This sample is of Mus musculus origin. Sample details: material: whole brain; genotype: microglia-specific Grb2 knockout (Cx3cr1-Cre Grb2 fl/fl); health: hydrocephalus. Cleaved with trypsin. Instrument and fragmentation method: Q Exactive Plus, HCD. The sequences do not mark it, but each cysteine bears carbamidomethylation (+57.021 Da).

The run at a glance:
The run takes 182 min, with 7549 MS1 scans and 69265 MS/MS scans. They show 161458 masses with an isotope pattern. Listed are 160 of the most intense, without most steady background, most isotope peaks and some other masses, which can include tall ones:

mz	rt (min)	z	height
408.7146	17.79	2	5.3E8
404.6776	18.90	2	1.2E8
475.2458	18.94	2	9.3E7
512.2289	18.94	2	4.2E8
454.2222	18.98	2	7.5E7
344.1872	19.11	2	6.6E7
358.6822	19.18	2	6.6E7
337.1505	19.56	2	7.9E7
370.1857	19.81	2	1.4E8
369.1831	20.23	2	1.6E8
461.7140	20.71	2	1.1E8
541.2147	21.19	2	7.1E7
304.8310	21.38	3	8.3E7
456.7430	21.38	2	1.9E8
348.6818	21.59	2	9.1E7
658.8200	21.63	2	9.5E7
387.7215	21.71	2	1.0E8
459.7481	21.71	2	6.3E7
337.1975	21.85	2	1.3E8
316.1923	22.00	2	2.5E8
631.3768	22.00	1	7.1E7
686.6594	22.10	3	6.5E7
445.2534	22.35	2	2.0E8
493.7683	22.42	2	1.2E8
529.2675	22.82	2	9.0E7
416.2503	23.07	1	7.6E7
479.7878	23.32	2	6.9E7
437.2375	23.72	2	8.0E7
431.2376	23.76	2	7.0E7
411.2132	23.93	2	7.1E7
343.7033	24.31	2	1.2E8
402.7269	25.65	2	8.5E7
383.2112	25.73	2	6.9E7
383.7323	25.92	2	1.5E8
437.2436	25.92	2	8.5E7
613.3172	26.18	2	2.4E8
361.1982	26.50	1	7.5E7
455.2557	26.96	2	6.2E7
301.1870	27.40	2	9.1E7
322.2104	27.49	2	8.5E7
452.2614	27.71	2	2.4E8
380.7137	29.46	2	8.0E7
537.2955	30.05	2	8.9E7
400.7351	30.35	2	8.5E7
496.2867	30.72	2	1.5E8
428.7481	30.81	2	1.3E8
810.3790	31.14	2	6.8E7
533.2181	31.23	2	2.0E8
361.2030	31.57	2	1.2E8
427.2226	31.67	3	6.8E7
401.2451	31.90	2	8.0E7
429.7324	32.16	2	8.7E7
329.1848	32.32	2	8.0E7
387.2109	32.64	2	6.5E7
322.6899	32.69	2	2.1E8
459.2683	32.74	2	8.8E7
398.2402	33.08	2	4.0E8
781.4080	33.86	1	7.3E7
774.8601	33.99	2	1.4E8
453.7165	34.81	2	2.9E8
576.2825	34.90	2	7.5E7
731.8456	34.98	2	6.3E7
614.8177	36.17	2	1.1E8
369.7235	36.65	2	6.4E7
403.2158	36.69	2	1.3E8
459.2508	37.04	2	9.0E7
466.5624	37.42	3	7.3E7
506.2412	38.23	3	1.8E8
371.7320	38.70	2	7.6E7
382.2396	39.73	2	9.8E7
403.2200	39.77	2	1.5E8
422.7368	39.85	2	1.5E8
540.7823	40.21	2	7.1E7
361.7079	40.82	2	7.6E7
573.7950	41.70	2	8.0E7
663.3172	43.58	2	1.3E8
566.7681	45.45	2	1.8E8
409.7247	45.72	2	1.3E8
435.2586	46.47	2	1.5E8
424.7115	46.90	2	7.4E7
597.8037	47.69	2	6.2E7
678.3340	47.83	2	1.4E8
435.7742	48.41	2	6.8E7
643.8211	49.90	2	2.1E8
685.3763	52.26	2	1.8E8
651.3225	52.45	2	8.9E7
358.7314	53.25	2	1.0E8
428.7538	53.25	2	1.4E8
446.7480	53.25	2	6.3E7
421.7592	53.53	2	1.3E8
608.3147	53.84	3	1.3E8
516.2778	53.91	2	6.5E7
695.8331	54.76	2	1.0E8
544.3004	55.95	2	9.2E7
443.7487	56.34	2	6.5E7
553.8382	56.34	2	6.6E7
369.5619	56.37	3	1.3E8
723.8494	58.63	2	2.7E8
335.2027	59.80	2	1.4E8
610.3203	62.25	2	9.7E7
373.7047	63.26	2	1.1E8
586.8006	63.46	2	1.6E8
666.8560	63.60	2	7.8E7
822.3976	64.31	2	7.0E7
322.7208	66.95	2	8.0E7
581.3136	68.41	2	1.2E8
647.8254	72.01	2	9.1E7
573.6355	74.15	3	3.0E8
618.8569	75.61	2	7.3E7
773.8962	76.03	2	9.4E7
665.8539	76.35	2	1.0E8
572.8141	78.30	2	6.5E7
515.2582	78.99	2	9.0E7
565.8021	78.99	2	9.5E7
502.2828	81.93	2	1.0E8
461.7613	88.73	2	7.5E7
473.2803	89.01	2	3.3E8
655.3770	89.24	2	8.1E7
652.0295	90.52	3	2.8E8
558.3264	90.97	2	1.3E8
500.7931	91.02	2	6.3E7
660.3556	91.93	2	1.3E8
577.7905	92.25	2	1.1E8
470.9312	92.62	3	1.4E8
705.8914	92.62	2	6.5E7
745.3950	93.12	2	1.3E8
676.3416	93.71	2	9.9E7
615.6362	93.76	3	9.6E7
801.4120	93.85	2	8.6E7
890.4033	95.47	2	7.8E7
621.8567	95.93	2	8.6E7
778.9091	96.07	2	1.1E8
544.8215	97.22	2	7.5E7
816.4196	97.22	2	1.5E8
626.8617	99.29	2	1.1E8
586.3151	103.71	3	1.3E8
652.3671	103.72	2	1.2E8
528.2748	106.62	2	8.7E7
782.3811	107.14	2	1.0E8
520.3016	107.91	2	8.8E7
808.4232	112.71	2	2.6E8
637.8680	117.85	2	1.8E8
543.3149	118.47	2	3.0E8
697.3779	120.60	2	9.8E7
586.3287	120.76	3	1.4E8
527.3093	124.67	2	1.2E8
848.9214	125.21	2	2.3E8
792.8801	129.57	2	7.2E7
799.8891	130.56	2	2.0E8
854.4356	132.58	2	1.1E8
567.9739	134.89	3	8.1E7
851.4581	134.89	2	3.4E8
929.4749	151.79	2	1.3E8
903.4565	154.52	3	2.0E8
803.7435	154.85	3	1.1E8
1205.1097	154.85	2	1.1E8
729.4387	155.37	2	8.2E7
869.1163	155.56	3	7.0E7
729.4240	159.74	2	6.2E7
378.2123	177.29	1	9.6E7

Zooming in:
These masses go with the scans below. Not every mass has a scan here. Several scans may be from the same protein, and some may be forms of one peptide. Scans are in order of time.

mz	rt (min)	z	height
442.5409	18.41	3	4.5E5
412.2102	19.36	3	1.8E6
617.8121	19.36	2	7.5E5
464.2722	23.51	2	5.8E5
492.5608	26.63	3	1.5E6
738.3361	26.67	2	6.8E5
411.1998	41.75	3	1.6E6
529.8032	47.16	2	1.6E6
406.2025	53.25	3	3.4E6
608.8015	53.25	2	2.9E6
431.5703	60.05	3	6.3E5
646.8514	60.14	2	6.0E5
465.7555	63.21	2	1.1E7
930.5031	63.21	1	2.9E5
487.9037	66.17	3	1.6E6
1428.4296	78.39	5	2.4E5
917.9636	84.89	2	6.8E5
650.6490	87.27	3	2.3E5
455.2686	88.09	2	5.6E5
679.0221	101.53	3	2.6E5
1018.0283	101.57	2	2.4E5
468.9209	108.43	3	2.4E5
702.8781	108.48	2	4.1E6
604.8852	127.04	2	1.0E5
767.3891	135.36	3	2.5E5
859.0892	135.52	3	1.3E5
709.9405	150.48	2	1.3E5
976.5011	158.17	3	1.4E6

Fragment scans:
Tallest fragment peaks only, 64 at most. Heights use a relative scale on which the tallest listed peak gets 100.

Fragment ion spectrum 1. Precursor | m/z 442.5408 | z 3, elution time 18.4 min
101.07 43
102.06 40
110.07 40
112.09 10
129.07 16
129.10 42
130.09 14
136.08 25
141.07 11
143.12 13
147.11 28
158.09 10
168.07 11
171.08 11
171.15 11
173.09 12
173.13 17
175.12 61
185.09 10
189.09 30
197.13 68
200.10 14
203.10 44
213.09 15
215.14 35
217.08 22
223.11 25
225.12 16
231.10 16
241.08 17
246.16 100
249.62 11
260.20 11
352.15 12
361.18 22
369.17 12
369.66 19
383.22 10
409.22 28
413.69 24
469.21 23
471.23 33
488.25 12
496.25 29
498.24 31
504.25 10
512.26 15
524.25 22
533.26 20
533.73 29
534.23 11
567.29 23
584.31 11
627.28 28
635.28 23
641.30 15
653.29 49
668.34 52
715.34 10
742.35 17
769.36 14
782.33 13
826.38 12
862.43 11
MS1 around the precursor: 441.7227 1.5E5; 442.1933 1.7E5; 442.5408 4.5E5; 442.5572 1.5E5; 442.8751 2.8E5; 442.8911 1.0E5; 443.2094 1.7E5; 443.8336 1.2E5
Potential peptides:
1) ELQEAQEHDAR	99%
From: Tyrosine-protein phosphatase non-receptor type 23 (Ptpn23, Q6PB44)
Fragment annotation: 101.07 Imm-Q | 102.06 a(1) | 110.07 Imm-H | 112.09 Imm-R-NH3 | 158.09 y(1)-NH3 | 175.12 y(1) | 215.14 a(2) | 225.12 b(2)-H2O | 246.16 y(2) | 249.62 y(4)++ | 361.18 y(3) | 369.17 y(6)-H2O++ | 369.66 y(6)-NH3++ | 413.69 y(7)++ | 469.21 y(8)-H2O++ | 498.24 y(4) | 533.73 y(9)-NH3++ | 627.28 y(5) | 826.38 y(7)
Probably co-isolated: RDQALTEEHAR (3+, m/z 442.56): 383.22 y(3) | 471.23 b(4) | 512.26 y(4) | 584.31 b(5) | 641.30 y(5) | 742.35 y(6)

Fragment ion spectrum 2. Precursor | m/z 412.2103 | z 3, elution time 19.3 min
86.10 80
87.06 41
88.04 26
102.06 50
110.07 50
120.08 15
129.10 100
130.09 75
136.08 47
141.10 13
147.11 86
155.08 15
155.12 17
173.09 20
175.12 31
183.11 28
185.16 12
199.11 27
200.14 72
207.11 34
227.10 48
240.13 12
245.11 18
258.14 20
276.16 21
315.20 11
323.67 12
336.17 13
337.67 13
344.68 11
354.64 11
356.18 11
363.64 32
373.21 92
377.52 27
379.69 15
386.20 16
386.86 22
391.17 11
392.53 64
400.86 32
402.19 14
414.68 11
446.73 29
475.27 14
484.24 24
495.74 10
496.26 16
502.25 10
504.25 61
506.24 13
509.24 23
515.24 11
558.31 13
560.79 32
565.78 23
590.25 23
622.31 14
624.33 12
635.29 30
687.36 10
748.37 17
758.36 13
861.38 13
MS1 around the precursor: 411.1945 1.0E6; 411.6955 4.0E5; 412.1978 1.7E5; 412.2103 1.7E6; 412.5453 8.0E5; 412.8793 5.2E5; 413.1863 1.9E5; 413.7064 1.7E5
Potential peptides:
1) NLDRPHEPEK	99%
From: Actin-binding protein WASF1 (Wasf1, Q8R5H6)
Fragment annotation: 86.10 Imm-L/I | 87.06 a(1) | 88.04 Imm-D | 102.06 Imm-E | 110.07 Imm-H | 129.10 y(1)-H2O | 130.09 y(1)-NH3 | 147.11 y(1) | 200.14 a(2) | 258.14 y(2)-H2O | 276.16 y(2) | 356.18 y(3)-NH3 | 373.21 y(3) | 446.73 y(7)++ | 484.24 y(4)-H2O | 495.74 y(8)-NH3++ | 502.25 y(4) | 504.25 y(8)++ | 506.24 internal DRPH | 560.79 y(9)++ | 590.25 internal PHEPE

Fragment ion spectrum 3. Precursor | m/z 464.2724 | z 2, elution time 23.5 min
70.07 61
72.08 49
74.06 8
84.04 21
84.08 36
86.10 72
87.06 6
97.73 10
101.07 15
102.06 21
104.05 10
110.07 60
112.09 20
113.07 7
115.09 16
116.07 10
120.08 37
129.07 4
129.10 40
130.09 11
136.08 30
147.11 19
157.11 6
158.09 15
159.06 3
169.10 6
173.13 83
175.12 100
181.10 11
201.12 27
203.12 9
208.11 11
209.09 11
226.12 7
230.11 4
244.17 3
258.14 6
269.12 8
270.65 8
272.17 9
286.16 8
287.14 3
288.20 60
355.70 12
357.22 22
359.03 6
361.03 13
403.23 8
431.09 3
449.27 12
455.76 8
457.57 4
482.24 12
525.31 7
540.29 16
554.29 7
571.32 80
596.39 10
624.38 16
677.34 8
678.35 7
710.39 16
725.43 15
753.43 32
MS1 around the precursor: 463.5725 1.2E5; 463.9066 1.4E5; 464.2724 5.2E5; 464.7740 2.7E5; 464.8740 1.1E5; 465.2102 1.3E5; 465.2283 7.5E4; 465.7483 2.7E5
Potential peptides:
1) SLRPAVER	99%
From: Microtubule-actin cross-linking factor 1, isoforms 1/2/3/4 (Macf1, Q9QXZ0)
Fragment annotation: 70.07 Imm-P | 72.08 Imm-V | 84.04 Imm-E-H2O | 86.10 Imm-L/I | 102.06 Imm-E | 112.09 Imm-R-NH3 | 157.11 y(1)-H2O | 158.09 y(1)-NH3 | 169.10 internal PA | 173.13 a(2) | 175.12 y(1) | 201.12 b(2) | 286.16 y(5)++ | 287.14 y(2)-NH3 | 355.70 y(6)-NH3++ | 357.22 b(3) | 403.23 y(3) | 455.76 parent-NH3++ | 525.31 b(5) | 554.29 y(5)-NH3 | 571.32 y(5) | 596.39 a(6) | 624.38 b(6) | 710.39 y(6)-NH3 | 725.43 a(7) | 753.43 b(7)

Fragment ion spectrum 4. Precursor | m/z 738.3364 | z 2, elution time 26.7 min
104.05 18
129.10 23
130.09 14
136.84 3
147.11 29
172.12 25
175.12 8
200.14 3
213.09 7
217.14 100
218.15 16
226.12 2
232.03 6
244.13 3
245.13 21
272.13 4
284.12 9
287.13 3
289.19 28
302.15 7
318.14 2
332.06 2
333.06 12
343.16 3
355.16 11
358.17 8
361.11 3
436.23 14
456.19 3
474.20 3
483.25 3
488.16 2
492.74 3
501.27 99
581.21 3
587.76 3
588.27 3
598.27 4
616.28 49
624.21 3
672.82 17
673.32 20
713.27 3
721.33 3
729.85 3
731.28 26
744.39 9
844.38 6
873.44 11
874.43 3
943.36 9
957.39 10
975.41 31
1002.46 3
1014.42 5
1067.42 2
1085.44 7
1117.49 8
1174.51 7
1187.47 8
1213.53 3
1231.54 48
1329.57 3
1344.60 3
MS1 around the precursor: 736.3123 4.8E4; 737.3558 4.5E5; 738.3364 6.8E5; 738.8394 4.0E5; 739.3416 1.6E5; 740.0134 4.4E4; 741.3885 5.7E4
Potential peptides:
1) MLGGDEEKDPDAAK	99%
From: Complexin-1 (Cplx1, P63040)
Fragment annotation: 104.05 Imm-M | 129.10 y(1)-H2O | 130.09 y(1)-NH3 | 147.11 y(1) | 200.14 y(2)-H2O | 213.09 internal DP | 217.14 a(2) | 218.15 y(2) | 244.13 internal KD | 245.13 b(2) | 284.12 internal PDA | 289.19 y(3) | 302.15 b(3) | 343.16 internal LGGD | 355.16 internal PDAA | 456.19 b(5)-H2O | 474.20 b(5) | 483.25 y(5)-H2O | 492.74 y(9)-H2O++ | 501.27 y(5) | 587.76 y(11)++ | 588.27 y(11)++ isotope | 598.27 y(6)-H2O | 616.28 y(12)++ | 672.82 y(13)++ | 673.32 y(13)++ isotope | 744.39 y(7) | 873.44 y(8) | 957.39 b(9)-H2O | 975.41 b(9) | 1002.46 y(9) | 1117.49 y(10) | 1174.51 y(11) | 1187.47 b(11) | 1213.53 y(12)-H2O | 1231.54 y(12) | 1329.57 b(13) | 1344.60 y(13)

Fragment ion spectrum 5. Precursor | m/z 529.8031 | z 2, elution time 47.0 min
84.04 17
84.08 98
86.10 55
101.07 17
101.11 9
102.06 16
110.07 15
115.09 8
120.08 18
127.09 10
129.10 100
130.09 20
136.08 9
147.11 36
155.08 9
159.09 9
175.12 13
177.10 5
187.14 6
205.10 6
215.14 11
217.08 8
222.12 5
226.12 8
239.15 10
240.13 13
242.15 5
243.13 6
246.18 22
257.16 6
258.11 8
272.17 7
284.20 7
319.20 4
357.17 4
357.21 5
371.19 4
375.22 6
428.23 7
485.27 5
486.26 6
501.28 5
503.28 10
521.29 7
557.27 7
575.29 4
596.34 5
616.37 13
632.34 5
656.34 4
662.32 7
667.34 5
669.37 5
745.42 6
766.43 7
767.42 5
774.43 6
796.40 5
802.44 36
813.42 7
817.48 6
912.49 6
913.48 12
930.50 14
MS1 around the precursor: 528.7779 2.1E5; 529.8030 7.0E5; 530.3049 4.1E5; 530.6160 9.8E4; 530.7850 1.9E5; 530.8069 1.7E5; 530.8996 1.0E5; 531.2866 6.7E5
Potential peptides:
1) KQWLQEVK	99%
From: Aspartate aminotransferase, mitochondrial (Got2, P05202)
Fragment annotation: 84.04 Imm-E-H2O | 84.08 Imm-K-NH3 | 86.10 Imm-L/I | 101.07 Imm-Q | 101.11 a(1) | 102.06 Imm-E | 129.10 y(1)-H2O | 130.09 y(1)-NH3 | 147.11 y(1) | 159.09 Imm-W | 239.15 b(2)-H2O | 240.13 b(2)-NH3 | 246.18 y(2) | 257.16 b(2) | 357.17 internal QEV | 357.21 y(3)-H2O | 371.19 internal LQE | 375.22 y(3) | 428.23 internal QWL | 485.27 y(4)-H2O | 486.26 y(4)-NH3 | 503.28 y(4) | 521.29 parent-NH3++ | 557.27 internal WLQE | 616.37 y(5) | 796.40 b(6)-NH3 | 802.44 y(6) | 813.42 b(6) | 912.49 b(7) | 913.48 y(7)-NH3 | 930.50 y(7)

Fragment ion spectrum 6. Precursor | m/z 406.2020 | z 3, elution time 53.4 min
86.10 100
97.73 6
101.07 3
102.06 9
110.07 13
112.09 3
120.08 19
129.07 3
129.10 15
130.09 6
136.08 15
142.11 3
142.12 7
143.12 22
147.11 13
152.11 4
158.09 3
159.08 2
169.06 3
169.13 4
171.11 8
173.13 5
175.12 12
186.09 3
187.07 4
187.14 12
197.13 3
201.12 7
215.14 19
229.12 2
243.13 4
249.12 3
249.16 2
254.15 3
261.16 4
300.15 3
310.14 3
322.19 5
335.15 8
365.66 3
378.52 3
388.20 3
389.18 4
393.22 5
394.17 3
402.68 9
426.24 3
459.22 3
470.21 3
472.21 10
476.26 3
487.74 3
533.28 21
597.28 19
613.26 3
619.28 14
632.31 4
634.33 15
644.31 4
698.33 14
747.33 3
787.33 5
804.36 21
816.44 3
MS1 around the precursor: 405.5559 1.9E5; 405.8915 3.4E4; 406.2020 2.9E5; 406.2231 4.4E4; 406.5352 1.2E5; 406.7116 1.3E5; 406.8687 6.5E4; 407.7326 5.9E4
Potential peptides:
1) LEGIGQFHCR	99%
From: Microtubule-actin cross-linking factor 1, isoforms 1/2/3/4 (Macf1, Q9QXZ0)
Fragment annotation: 86.10 Imm-L/I | 101.07 Imm-Q | 102.06 Imm-E | 110.07 Imm-H | 112.09 Imm-R-NH3 | 120.08 Imm-F | 143.12 internal GI-CO | 158.09 y(1)-NH3 | 159.08 internal EG-CO | 169.06 internal EG-H2O | 171.11 internal GI | 175.12 y(1) | 186.09 internal GQ | 187.07 internal EG | 215.14 a(2) | 243.13 b(2) | 300.15 b(3) | 310.14 y(4)++ | 335.15 y(2) | 365.66 y(5)-NH3++ | 394.17 y(6)-NH3++ | 402.68 y(6)++ | 459.22 y(7)++ | 470.21 internal GQFH | 472.21 y(3) | 487.74 y(8)++ | 619.28 y(4) | 747.33 y(5) | 787.33 y(6)-NH3 | 804.36 y(6)

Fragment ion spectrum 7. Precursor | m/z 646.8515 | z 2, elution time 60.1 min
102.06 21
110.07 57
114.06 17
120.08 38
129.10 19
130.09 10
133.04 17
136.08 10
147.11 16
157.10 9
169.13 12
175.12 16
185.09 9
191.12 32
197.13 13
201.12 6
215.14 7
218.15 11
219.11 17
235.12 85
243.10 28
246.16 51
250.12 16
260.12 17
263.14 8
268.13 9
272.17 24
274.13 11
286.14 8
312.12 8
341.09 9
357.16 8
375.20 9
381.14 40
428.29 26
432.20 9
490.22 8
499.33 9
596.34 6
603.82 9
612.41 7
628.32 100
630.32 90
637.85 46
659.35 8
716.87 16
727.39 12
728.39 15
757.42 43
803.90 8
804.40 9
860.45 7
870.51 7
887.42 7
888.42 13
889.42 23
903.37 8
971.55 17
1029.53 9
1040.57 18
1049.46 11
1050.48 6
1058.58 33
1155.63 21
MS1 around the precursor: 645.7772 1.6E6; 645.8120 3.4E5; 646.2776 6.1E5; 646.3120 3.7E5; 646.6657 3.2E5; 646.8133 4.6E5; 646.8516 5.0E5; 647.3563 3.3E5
Potential peptides:
1) HPSTLPVISDAR	99%
From: Actin-binding protein WASF1 (Wasf1, Q8R5H6)
Fragment annotation: 110.07 Imm-H | 175.12 y(1) | 235.12 b(2) | 246.16 y(2) | 268.13 internal PST-H2O | 286.14 internal PST | 637.85 parent-H2O++ | 757.42 y(7) | 870.51 y(8) | 971.55 y(9) | 1029.53 b(10)-H2O | 1040.57 y(10)-H2O | 1058.58 y(10) | 1155.63 y(11)

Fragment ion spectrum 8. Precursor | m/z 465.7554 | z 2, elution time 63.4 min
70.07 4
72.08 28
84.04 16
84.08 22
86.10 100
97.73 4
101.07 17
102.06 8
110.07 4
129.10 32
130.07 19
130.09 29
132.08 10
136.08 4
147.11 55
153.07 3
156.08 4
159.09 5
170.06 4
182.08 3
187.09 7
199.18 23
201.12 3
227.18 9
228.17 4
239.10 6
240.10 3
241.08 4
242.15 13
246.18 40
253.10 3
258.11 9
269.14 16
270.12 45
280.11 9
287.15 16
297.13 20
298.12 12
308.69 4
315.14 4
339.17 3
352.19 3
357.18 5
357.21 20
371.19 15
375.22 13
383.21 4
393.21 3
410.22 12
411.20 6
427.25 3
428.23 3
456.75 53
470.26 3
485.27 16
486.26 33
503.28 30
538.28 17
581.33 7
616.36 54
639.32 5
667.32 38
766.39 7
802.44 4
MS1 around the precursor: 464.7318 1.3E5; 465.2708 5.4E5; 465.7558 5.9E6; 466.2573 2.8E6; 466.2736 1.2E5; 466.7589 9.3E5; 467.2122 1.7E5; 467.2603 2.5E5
Against scan 5, the neutral mass is about 128.10 Da lighter. The peaks in common include scan 5's y(1), y(2), y(3), y(4), y(5) and y(6).
Potential peptides:
1) QWLQEVK	99%
From: Aspartate aminotransferase, mitochondrial (Got2, P05202)
Fragment annotation: 72.08 Imm-V | 84.04 Imm-E-H2O | 84.08 Imm-K-NH3 | 86.10 Imm-L/I | 101.07 a(1) | 102.06 Imm-E | 129.10 y(1)-H2O | 130.09 y(1)-NH3 | 147.11 y(1) | 159.09 Imm-W | 228.17 y(2)-H2O | 240.10 internal QE-H2O | 242.15 internal LQ | 246.18 y(2) | 258.11 internal QE | 287.15 a(2) | 297.13 b(2)-H2O | 298.12 b(2)-NH3 | 308.69 y(5)++ | 315.14 b(2) | 339.17 internal QEV-H2O | 357.18 internal QEV | 357.21 y(3)-H2O | 371.19 internal LQE | 375.22 y(3) | 393.21 y(6)-NH3++ | 410.22 b(3)-H2O | 411.20 b(3)-NH3 | 428.23 b(3) | 456.75 parent-H2O++ | 470.26 internal LQEV | 485.27 y(4)-H2O | 486.26 y(4)-NH3 | 503.28 y(4) | 538.28 b(4)-H2O | 616.36 y(5) | 667.32 b(5)-H2O | 766.39 b(6)-H2O | 802.44 y(6)

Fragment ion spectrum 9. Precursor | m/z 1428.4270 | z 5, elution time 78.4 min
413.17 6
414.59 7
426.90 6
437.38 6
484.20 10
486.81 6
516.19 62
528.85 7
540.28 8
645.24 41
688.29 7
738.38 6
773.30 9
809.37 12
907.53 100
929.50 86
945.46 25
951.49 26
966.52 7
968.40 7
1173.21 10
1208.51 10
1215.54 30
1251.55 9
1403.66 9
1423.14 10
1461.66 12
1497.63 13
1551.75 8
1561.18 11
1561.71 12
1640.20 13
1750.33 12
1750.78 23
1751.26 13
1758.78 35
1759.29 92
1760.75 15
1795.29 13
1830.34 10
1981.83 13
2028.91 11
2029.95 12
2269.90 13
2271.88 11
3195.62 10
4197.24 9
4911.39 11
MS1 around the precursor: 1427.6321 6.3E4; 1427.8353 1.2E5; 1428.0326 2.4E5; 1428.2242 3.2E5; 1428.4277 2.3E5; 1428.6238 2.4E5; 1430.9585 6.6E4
Potential peptides: unidentified

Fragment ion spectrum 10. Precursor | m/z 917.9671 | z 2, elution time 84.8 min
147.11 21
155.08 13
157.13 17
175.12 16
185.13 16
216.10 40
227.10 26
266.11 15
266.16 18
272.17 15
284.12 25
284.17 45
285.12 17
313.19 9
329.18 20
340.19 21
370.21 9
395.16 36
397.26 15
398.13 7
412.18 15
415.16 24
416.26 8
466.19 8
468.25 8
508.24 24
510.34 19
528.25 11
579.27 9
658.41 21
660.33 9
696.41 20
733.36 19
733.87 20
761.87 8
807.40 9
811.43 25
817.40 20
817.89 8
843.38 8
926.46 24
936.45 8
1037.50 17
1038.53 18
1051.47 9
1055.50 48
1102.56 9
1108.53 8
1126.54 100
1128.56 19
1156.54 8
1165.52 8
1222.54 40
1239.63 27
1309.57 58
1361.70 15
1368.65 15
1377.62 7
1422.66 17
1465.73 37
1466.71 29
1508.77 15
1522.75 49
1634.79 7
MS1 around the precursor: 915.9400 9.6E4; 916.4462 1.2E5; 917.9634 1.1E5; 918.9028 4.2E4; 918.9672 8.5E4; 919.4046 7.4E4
Potential peptides:
1) LAQGPELAEDDADLLHK	99%
From: Actin-binding protein WASF1 (Wasf1, Q8R5H6)
Fragment annotation: 147.11 y(1) | 155.08 internal GP | 157.13 a(2) | 185.13 b(2) | 227.10 internal PE | 266.11 internal GPE-H2O | 266.16 y(2)-H2O | 284.12 internal GPE | 284.17 y(2) | 313.19 b(3) | 340.19 internal PEL | 370.21 b(4) | 397.26 y(3) | 412.18 internal QGPE | 510.34 y(4) | 528.25 y(9)++ | 579.27 b(6)-NH3 | 696.41 y(6) | 733.36 y(13)++ | 733.87 y(13)++ isotope | 761.87 y(14)++ | 811.43 y(7) | 817.40 y(15)-NH3++ | 926.46 y(8) | 1037.50 y(9)-H2O | 1055.50 y(9) | 1108.53 y(10)-H2O | 1126.54 y(10) | 1239.63 y(11) | 1465.73 y(13) | 1522.75 y(14)

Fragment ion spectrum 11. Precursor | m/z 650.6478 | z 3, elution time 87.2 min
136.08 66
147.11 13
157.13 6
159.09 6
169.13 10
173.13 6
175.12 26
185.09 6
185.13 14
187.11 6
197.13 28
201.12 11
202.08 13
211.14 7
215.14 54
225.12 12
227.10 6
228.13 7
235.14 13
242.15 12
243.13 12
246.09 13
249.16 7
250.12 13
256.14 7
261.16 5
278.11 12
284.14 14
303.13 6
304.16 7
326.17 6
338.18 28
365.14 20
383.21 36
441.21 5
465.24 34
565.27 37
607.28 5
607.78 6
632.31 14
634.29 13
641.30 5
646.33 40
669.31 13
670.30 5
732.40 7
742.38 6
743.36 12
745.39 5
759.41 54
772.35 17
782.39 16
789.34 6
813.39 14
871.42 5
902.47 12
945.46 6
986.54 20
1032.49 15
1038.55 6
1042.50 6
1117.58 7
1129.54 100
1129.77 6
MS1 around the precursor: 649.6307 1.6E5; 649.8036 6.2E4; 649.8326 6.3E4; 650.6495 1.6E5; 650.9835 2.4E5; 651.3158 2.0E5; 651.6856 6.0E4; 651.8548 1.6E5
Potential peptides:
1) ELTSNYIPSYLNNHER	99%
From: Adhesion G protein-coupled receptor L3 (Adgrl3, Q80TS3)
Fragment annotation: 136.08 Imm-Y | 175.12 y(1) | 215.14 a(2) | 225.12 b(2)-H2O | 243.13 b(2) | 303.13 internal TSN | 304.16 y(2) | 326.17 b(3)-H2O | 365.14 internal SNY | 565.27 y(9)++ | 669.31 y(5) | 782.39 y(6) | 945.46 y(7) | 1032.49 y(8) | 1129.54 y(9)

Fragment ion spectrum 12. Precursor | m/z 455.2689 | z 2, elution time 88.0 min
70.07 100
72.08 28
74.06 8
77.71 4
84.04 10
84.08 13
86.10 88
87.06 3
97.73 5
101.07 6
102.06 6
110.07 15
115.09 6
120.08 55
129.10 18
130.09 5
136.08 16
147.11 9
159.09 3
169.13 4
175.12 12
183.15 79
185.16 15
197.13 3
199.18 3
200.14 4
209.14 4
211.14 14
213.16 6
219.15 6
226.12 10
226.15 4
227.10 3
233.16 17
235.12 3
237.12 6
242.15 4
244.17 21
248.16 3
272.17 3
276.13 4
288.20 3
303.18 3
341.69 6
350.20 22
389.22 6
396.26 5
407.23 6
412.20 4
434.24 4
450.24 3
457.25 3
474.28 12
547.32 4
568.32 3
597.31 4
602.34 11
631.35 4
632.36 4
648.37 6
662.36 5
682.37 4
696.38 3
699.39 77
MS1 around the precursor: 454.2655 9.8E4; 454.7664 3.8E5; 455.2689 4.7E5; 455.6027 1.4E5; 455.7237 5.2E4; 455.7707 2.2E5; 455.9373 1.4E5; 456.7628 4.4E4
Potential peptides:
1) PIPQWIR	70%
Fragment annotation: 70.07 Imm-P | 84.04 Imm-Q-NH3 | 86.10 Imm-L/I | 101.07 Imm-Q | 159.09 Imm-W | 175.12 y(1) | 183.15 a(2) | 211.14 b(2) | 226.12 internal PQ | 288.20 y(2) | 341.69 y(5)-NH3++ | 350.20 y(5)++ | 412.20 internal PQW | 457.25 y(3)-NH3 | 474.28 y(3) | 602.34 y(4) | 682.37 y(5)-NH3 | 699.39 y(5)

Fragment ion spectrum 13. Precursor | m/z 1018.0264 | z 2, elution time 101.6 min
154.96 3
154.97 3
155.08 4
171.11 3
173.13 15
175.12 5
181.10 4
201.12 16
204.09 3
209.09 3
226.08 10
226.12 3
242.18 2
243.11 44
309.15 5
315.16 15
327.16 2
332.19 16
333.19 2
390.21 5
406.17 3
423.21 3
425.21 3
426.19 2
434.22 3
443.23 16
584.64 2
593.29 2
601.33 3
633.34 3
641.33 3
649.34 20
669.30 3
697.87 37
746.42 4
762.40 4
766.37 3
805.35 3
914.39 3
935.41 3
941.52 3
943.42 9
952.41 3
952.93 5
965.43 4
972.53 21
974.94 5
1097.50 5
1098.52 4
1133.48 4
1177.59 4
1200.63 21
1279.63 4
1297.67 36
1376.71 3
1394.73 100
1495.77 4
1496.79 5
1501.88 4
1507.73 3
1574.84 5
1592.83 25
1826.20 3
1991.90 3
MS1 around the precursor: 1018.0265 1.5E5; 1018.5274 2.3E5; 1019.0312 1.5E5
Potential peptides:
1) SLNQPTPPPMPILSQSEAK	99%
From: Microtubule-actin cross-linking factor 1, isoforms 1/2/3/4 (Macf1, Q9QXZ0)
Fragment annotation: 173.13 a(2) | 201.12 b(2) | 226.12 internal QP | 243.11 internal NQ | 309.15 internal QPT-H2O | 315.16 b(3) | 327.16 internal QPT | 423.21 internal PPPM | 425.21 b(4)-H2O | 426.19 b(4)-NH3 | 434.22 y(4) | 443.23 b(4) | 633.34 internal PPPMPI | 641.33 b(6) | 649.34 y(12)++ | 697.87 y(13)++ | 762.40 y(7) | 972.53 y(9) | 1200.63 y(11) | 1297.67 y(12) | 1376.71 y(13)-H2O | 1394.73 y(13) | 1495.77 y(14) | 1496.79 y(14) isotope | 1574.84 y(15)-H2O | 1592.83 y(15)

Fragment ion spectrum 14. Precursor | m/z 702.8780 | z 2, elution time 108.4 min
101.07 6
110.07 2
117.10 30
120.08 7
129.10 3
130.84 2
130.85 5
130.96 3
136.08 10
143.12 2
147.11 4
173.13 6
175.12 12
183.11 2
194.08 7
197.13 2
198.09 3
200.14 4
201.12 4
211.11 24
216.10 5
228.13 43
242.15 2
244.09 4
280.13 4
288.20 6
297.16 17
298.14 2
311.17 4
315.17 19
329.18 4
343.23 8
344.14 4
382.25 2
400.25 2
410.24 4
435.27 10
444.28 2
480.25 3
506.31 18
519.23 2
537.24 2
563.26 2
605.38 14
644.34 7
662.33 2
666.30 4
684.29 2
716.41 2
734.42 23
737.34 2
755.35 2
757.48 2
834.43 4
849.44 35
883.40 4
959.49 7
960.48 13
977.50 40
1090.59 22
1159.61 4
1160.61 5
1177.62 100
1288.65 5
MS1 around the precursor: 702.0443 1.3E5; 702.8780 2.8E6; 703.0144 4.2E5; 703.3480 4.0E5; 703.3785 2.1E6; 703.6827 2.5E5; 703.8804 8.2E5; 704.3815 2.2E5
Potential peptides:
1) VQSLQDEVAFLR	99%
From: Neurofilament medium polypeptide (Nefm, P08553)
Fragment annotation: 101.07 Imm-Q | 120.08 Imm-F | 173.13 internal SL-CO | 175.12 y(1) | 183.11 internal SL-H2O | 198.09 internal QS-H2O | 200.14 a(2) | 201.12 internal SL | 211.11 b(2)-NH3 | 216.10 internal QS | 228.13 b(2) | 242.15 internal LQ | 244.09 internal QD | 288.20 y(2) | 297.16 b(3)-H2O | 298.14 b(3)-NH3 | 311.17 internal QSL-H2O | 315.17 b(3) | 329.18 internal QSL | 344.14 internal DEV | 410.24 b(4)-H2O | 435.27 y(3) | 480.25 y(8)-H2O++ | 506.31 y(4) | 605.38 y(5) | 644.34 y(11)-H2O++ | 716.41 y(6)-H2O | 734.42 y(6) | 849.44 y(7) | 959.49 y(8)-H2O | 960.48 y(8)-NH3 | 977.50 y(8) | 1090.59 y(9) | 1159.61 y(10)-H2O | 1160.61 y(10)-H2O isotope | 1177.62 y(10) | 1288.65 y(11)-NH3
Probably co-isolated: EGAAHAFAQYNLDQFTPVK (3+, m/z 703.01): 147.11 y(1) | 343.23 y(3) | 444.28 y(4) | 537.24 b(6) | 755.35 b(8) | 834.43 y(7) | 883.40 b(9)

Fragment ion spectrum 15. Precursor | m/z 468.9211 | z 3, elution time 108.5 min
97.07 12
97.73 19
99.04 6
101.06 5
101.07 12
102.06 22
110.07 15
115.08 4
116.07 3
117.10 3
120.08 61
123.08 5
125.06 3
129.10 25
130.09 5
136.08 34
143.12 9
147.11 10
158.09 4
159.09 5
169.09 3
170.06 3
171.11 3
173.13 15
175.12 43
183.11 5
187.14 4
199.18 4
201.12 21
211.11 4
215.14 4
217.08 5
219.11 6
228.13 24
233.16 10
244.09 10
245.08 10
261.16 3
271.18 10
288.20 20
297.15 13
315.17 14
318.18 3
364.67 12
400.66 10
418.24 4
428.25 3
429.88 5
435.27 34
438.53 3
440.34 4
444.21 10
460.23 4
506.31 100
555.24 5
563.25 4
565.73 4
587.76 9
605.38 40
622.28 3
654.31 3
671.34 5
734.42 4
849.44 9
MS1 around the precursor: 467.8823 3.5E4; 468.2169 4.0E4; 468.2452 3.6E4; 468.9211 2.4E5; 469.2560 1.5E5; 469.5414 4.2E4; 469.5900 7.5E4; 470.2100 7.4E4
Same neutral mass as scan 14, at another charge and at about the same time. The peaks in common include that scan's b(3), y(1), y(2), y(3), y(4), y(5), y(6) and y(7).
Potential peptides:
1) VQSLQDEVAFLR	99%
From: Neurofilament medium polypeptide (Nefm, P08553)
Fragment annotation: 101.07 Imm-Q | 102.06 Imm-E | 120.08 Imm-F | 143.12 internal VA-CO | 158.09 y(1)-NH3 | 171.11 internal VA | 173.13 internal SL-CO | 175.12 y(1) | 183.11 internal SL-H2O | 201.12 internal SL | 211.11 b(2)-NH3 | 217.08 internal DE-CO | 219.11 internal AF | 228.13 b(2) | 233.16 internal FL-CO | 244.09 internal QD | 245.08 internal DE | 261.16 internal FL | 271.18 y(2)-NH3 | 288.20 y(2) | 297.15 b(3)-H2O | 315.17 b(3) | 318.18 internal VAF | 418.24 y(3)-NH3 | 428.25 b(4) | 435.27 y(3) | 444.21 internal SLQD | 506.31 y(4) | 605.38 y(5) | 654.31 b(6)-NH3 | 671.34 b(6) | 734.42 y(6) | 849.44 y(7)

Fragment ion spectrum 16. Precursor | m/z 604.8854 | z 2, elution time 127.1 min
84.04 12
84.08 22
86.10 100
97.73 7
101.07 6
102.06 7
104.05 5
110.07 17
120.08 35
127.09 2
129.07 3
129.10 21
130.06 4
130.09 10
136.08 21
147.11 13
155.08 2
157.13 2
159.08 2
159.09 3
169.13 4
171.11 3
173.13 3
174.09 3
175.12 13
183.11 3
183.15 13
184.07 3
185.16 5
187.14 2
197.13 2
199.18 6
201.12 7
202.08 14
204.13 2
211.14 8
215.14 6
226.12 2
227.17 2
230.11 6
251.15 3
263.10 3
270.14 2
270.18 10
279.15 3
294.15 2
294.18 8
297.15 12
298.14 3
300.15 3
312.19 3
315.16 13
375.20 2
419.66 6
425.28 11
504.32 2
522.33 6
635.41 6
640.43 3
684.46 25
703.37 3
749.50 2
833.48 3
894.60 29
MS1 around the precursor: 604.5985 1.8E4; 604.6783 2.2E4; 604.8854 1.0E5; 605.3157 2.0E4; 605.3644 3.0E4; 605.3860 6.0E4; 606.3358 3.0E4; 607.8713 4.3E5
Potential peptides:
1) NSIPIPTIIIK	45%
From: SH3 and multiple ankyrin repeat domains protein 1 (Shank1, D3YZU1), if the peptide is right
Fragment annotation: 84.08 Imm-K-NH3 | 86.10 Imm-L/I | 129.10 y(1)-H2O | 130.09 y(1)-NH3 | 147.11 y(1) | 174.09 a(2) | 184.07 b(2)-H2O | 202.08 b(2) | 294.18 internal IPT-H2O | 297.15 b(3)-H2O | 298.14 b(3)-NH3 | 312.19 internal IPT | 315.16 b(3) | 425.28 internal IPTI | 522.33 internal PIPTI | 635.41 internal PIPTII | 684.46 y(6) | 894.60 y(8)

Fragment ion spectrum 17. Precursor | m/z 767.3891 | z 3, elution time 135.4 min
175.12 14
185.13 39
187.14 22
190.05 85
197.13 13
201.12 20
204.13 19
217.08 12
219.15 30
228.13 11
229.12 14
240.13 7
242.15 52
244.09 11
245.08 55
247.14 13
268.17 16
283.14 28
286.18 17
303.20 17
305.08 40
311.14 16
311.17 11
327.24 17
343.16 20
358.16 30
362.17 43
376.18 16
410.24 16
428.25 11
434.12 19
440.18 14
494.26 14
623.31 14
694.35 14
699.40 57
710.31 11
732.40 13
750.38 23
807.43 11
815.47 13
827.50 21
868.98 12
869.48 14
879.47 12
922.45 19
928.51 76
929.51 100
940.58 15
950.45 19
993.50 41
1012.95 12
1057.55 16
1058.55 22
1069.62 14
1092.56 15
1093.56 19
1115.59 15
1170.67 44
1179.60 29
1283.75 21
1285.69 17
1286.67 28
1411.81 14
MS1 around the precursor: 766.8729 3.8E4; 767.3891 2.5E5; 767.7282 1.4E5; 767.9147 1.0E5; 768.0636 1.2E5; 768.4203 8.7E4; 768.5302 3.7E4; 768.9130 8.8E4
Potential peptides:
1) [Acetyl]-M[Oxidation]DELQDVQLTEIKPLLNDK	90%
From: Protein NDRG3 (Ndrg3, Q9QYF9)
Fragment annotation: 190.05 b(1) | 305.08 b(2) | 343.16 internal QDV | 358.16 internal DEL | 376.18 y(3) | 434.12 b(3) | 699.40 y(6) | 827.50 y(7) | 868.98 y(15)-NH3++ | 869.48 y(15)-NH3++ isotope | 940.58 y(8) | 1069.62 y(9) | 1170.67 y(10) | 1283.75 y(11) | 1411.81 y(12)

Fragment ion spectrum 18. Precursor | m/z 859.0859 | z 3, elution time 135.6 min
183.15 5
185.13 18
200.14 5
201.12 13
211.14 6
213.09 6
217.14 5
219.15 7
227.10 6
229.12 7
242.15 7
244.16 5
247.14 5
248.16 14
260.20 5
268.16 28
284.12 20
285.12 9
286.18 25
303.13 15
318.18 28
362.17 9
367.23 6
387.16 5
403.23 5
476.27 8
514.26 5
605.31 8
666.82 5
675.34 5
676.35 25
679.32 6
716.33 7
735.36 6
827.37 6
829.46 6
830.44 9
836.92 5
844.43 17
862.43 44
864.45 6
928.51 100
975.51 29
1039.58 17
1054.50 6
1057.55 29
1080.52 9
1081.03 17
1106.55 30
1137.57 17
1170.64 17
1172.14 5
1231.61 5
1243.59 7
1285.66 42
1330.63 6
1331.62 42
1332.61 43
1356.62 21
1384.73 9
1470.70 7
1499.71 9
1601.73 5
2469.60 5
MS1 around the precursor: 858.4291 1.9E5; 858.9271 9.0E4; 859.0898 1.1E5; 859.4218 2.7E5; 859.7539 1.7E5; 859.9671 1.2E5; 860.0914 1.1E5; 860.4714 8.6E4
Potential peptides:
1) SSQLNSARPEGDNIMIWAEEVTK	99%
From: Isoform 2 of Endophilin-B1 (Sh3glb1, Q9JK48-2)
Fragment annotation: 248.16 y(2) | 284.12 internal PEG | 285.12 b(3)-H2O | 303.13 b(3) | 387.16 internal WAE | 476.27 y(4) | 605.31 y(5) | 676.35 y(6) | 735.36 b(14)++ | 844.43 b(8) | 862.43 y(7) | 975.51 y(8) | 1080.52 y(19)++ | 1081.03 y(19)++ isotope | 1106.55 y(9) | 1356.62 b(13)

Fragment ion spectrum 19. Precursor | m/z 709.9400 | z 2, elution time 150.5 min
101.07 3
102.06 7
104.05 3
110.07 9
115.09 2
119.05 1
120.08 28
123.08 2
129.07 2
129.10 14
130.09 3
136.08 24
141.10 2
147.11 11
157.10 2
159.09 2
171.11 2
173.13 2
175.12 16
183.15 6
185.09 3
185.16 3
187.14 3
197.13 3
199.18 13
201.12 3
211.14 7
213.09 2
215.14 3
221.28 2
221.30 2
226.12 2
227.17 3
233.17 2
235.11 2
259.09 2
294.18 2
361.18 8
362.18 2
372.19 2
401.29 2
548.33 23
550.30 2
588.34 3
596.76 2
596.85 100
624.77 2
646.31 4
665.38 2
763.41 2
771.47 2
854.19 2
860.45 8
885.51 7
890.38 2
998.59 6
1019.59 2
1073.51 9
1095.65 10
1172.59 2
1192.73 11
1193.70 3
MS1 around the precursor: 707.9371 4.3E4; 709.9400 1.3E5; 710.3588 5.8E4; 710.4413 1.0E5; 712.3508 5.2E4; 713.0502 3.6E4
Potential peptides:
1) LIPPLNQLELLR	99%
From: Potassium voltage-gated channel subfamily KQT member 2 (Kcnq2, Q9Z351)
Fragment annotation: 101.07 Imm-Q | 102.06 Imm-E | 175.12 y(1) | 183.15 internal IP-CO | 199.18 a(2) | 211.14 internal IP | 227.17 b(2) | 401.29 y(3) | 548.33 y(9)++ | 588.34 y(10)-NH3++ | 596.85 y(10)++ | 771.47 y(6) | 885.51 y(7) | 998.59 y(8) | 1095.65 y(9)

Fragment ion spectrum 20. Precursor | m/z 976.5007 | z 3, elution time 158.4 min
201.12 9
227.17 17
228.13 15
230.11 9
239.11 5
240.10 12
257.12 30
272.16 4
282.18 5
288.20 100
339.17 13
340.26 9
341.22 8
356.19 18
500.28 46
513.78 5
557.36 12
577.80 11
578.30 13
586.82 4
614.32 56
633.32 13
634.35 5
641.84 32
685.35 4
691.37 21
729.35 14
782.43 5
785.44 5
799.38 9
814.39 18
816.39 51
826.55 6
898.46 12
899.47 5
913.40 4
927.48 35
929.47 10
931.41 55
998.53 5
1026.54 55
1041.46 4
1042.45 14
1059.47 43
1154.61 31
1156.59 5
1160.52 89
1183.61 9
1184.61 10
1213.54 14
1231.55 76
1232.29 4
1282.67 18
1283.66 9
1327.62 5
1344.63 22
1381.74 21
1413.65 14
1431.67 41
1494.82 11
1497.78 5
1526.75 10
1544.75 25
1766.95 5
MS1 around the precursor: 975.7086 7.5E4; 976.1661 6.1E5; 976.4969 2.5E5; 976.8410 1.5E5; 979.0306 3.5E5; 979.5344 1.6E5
Potential peptides: unassigned
Some peaks fit a peptide that may have been co-isolated: KPTETQELVQQVLSLATQDSDNPDLR (3+, m/z 975.84): 288.20 y(2) | 500.28 y(4) | 614.32 y(5) | 685.35 b(6) | 729.35 y(6) | 814.39 b(7) | 816.39 y(7) | 927.48 b(8) | 931.41 y(8) | 1026.54 b(9) | 1059.47 y(9) | 1154.61 b(10) | 1160.52 y(10) | 1231.55 y(11) | 1282.67 b(11) | 1344.63 y(12) | 1381.74 b(12) | 1431.67 y(13) | 1494.82 b(13) | 1544.75 y(14)

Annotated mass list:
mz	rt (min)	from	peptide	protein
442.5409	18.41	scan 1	ELQEAQEHDAR	Ptpn23
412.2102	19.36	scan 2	NLDRPHEPEK	Wasf1
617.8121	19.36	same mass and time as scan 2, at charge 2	NLDRPHEPEK	Wasf1
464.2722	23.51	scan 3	SLRPAVER	Macf1
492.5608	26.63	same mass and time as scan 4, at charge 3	MLGGDEEKDPDAAK	Cplx1
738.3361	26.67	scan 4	MLGGDEEKDPDAAK	Cplx1
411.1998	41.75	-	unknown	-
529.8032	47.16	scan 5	KQWLQEVK	Got2
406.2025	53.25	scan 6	LEGIGQFHCR	Macf1
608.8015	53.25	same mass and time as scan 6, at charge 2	LEGIGQFHCR	Macf1
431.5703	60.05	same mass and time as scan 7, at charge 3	HPSTLPVISDAR	Wasf1
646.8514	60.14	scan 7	HPSTLPVISDAR	Wasf1
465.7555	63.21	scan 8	QWLQEVK	Got2
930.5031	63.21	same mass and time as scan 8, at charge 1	QWLQEVK	Got2
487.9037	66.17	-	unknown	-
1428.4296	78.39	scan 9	unknown	-
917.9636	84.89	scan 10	LAQGPELAEDDADLLHK	Wasf1
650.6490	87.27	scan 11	ELTSNYIPSYLNNHER	Adgrl3
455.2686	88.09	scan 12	PIPQWIR (uncertain)	-
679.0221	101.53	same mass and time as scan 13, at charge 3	SLNQPTPPPMPILSQSEAK	Macf1
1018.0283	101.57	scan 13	SLNQPTPPPMPILSQSEAK	Macf1
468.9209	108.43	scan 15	VQSLQDEVAFLR	Nefm
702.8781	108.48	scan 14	VQSLQDEVAFLR	Nefm
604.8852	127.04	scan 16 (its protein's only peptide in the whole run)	NSIPIPTIIIK (only a guess)	Shank1, if the peptide is right (rests on one peptide)
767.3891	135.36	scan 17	[Acetyl]-M[Oxidation]DELQDVQLTEIKPLLNDK	Ndrg3
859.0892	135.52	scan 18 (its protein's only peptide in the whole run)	SSQLNSARPEGDNIMIWAEEVTK	Sh3glb1 (rests on one peptide)
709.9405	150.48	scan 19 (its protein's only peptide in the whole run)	LIPPLNQLELLR	Kcnq2 (rests on one peptide)
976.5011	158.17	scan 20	unknown	-

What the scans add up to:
- Scans 2, 7 and 10: 3 peptides of Actin-binding protein WASF1 (Wasf1, Q8R5H6). These scans cover residues 183-192, 207-223 and 487-498 of its 559 residues.
- Scans 3, 6 and 13: 3 peptides of Microtubule-actin cross-linking factor 1, isoforms 1/2/3/4 (Macf1, Q9QXZ0). These scans cover residues 418-425, 5082-5091 and 6923-6941 of its 7354 residues.
- Scans 5 and 8: 2 peptides of Aspartate aminotransferase, mitochondrial (Got2, P05202). These scans cover residues 338-345 of its 430 residues.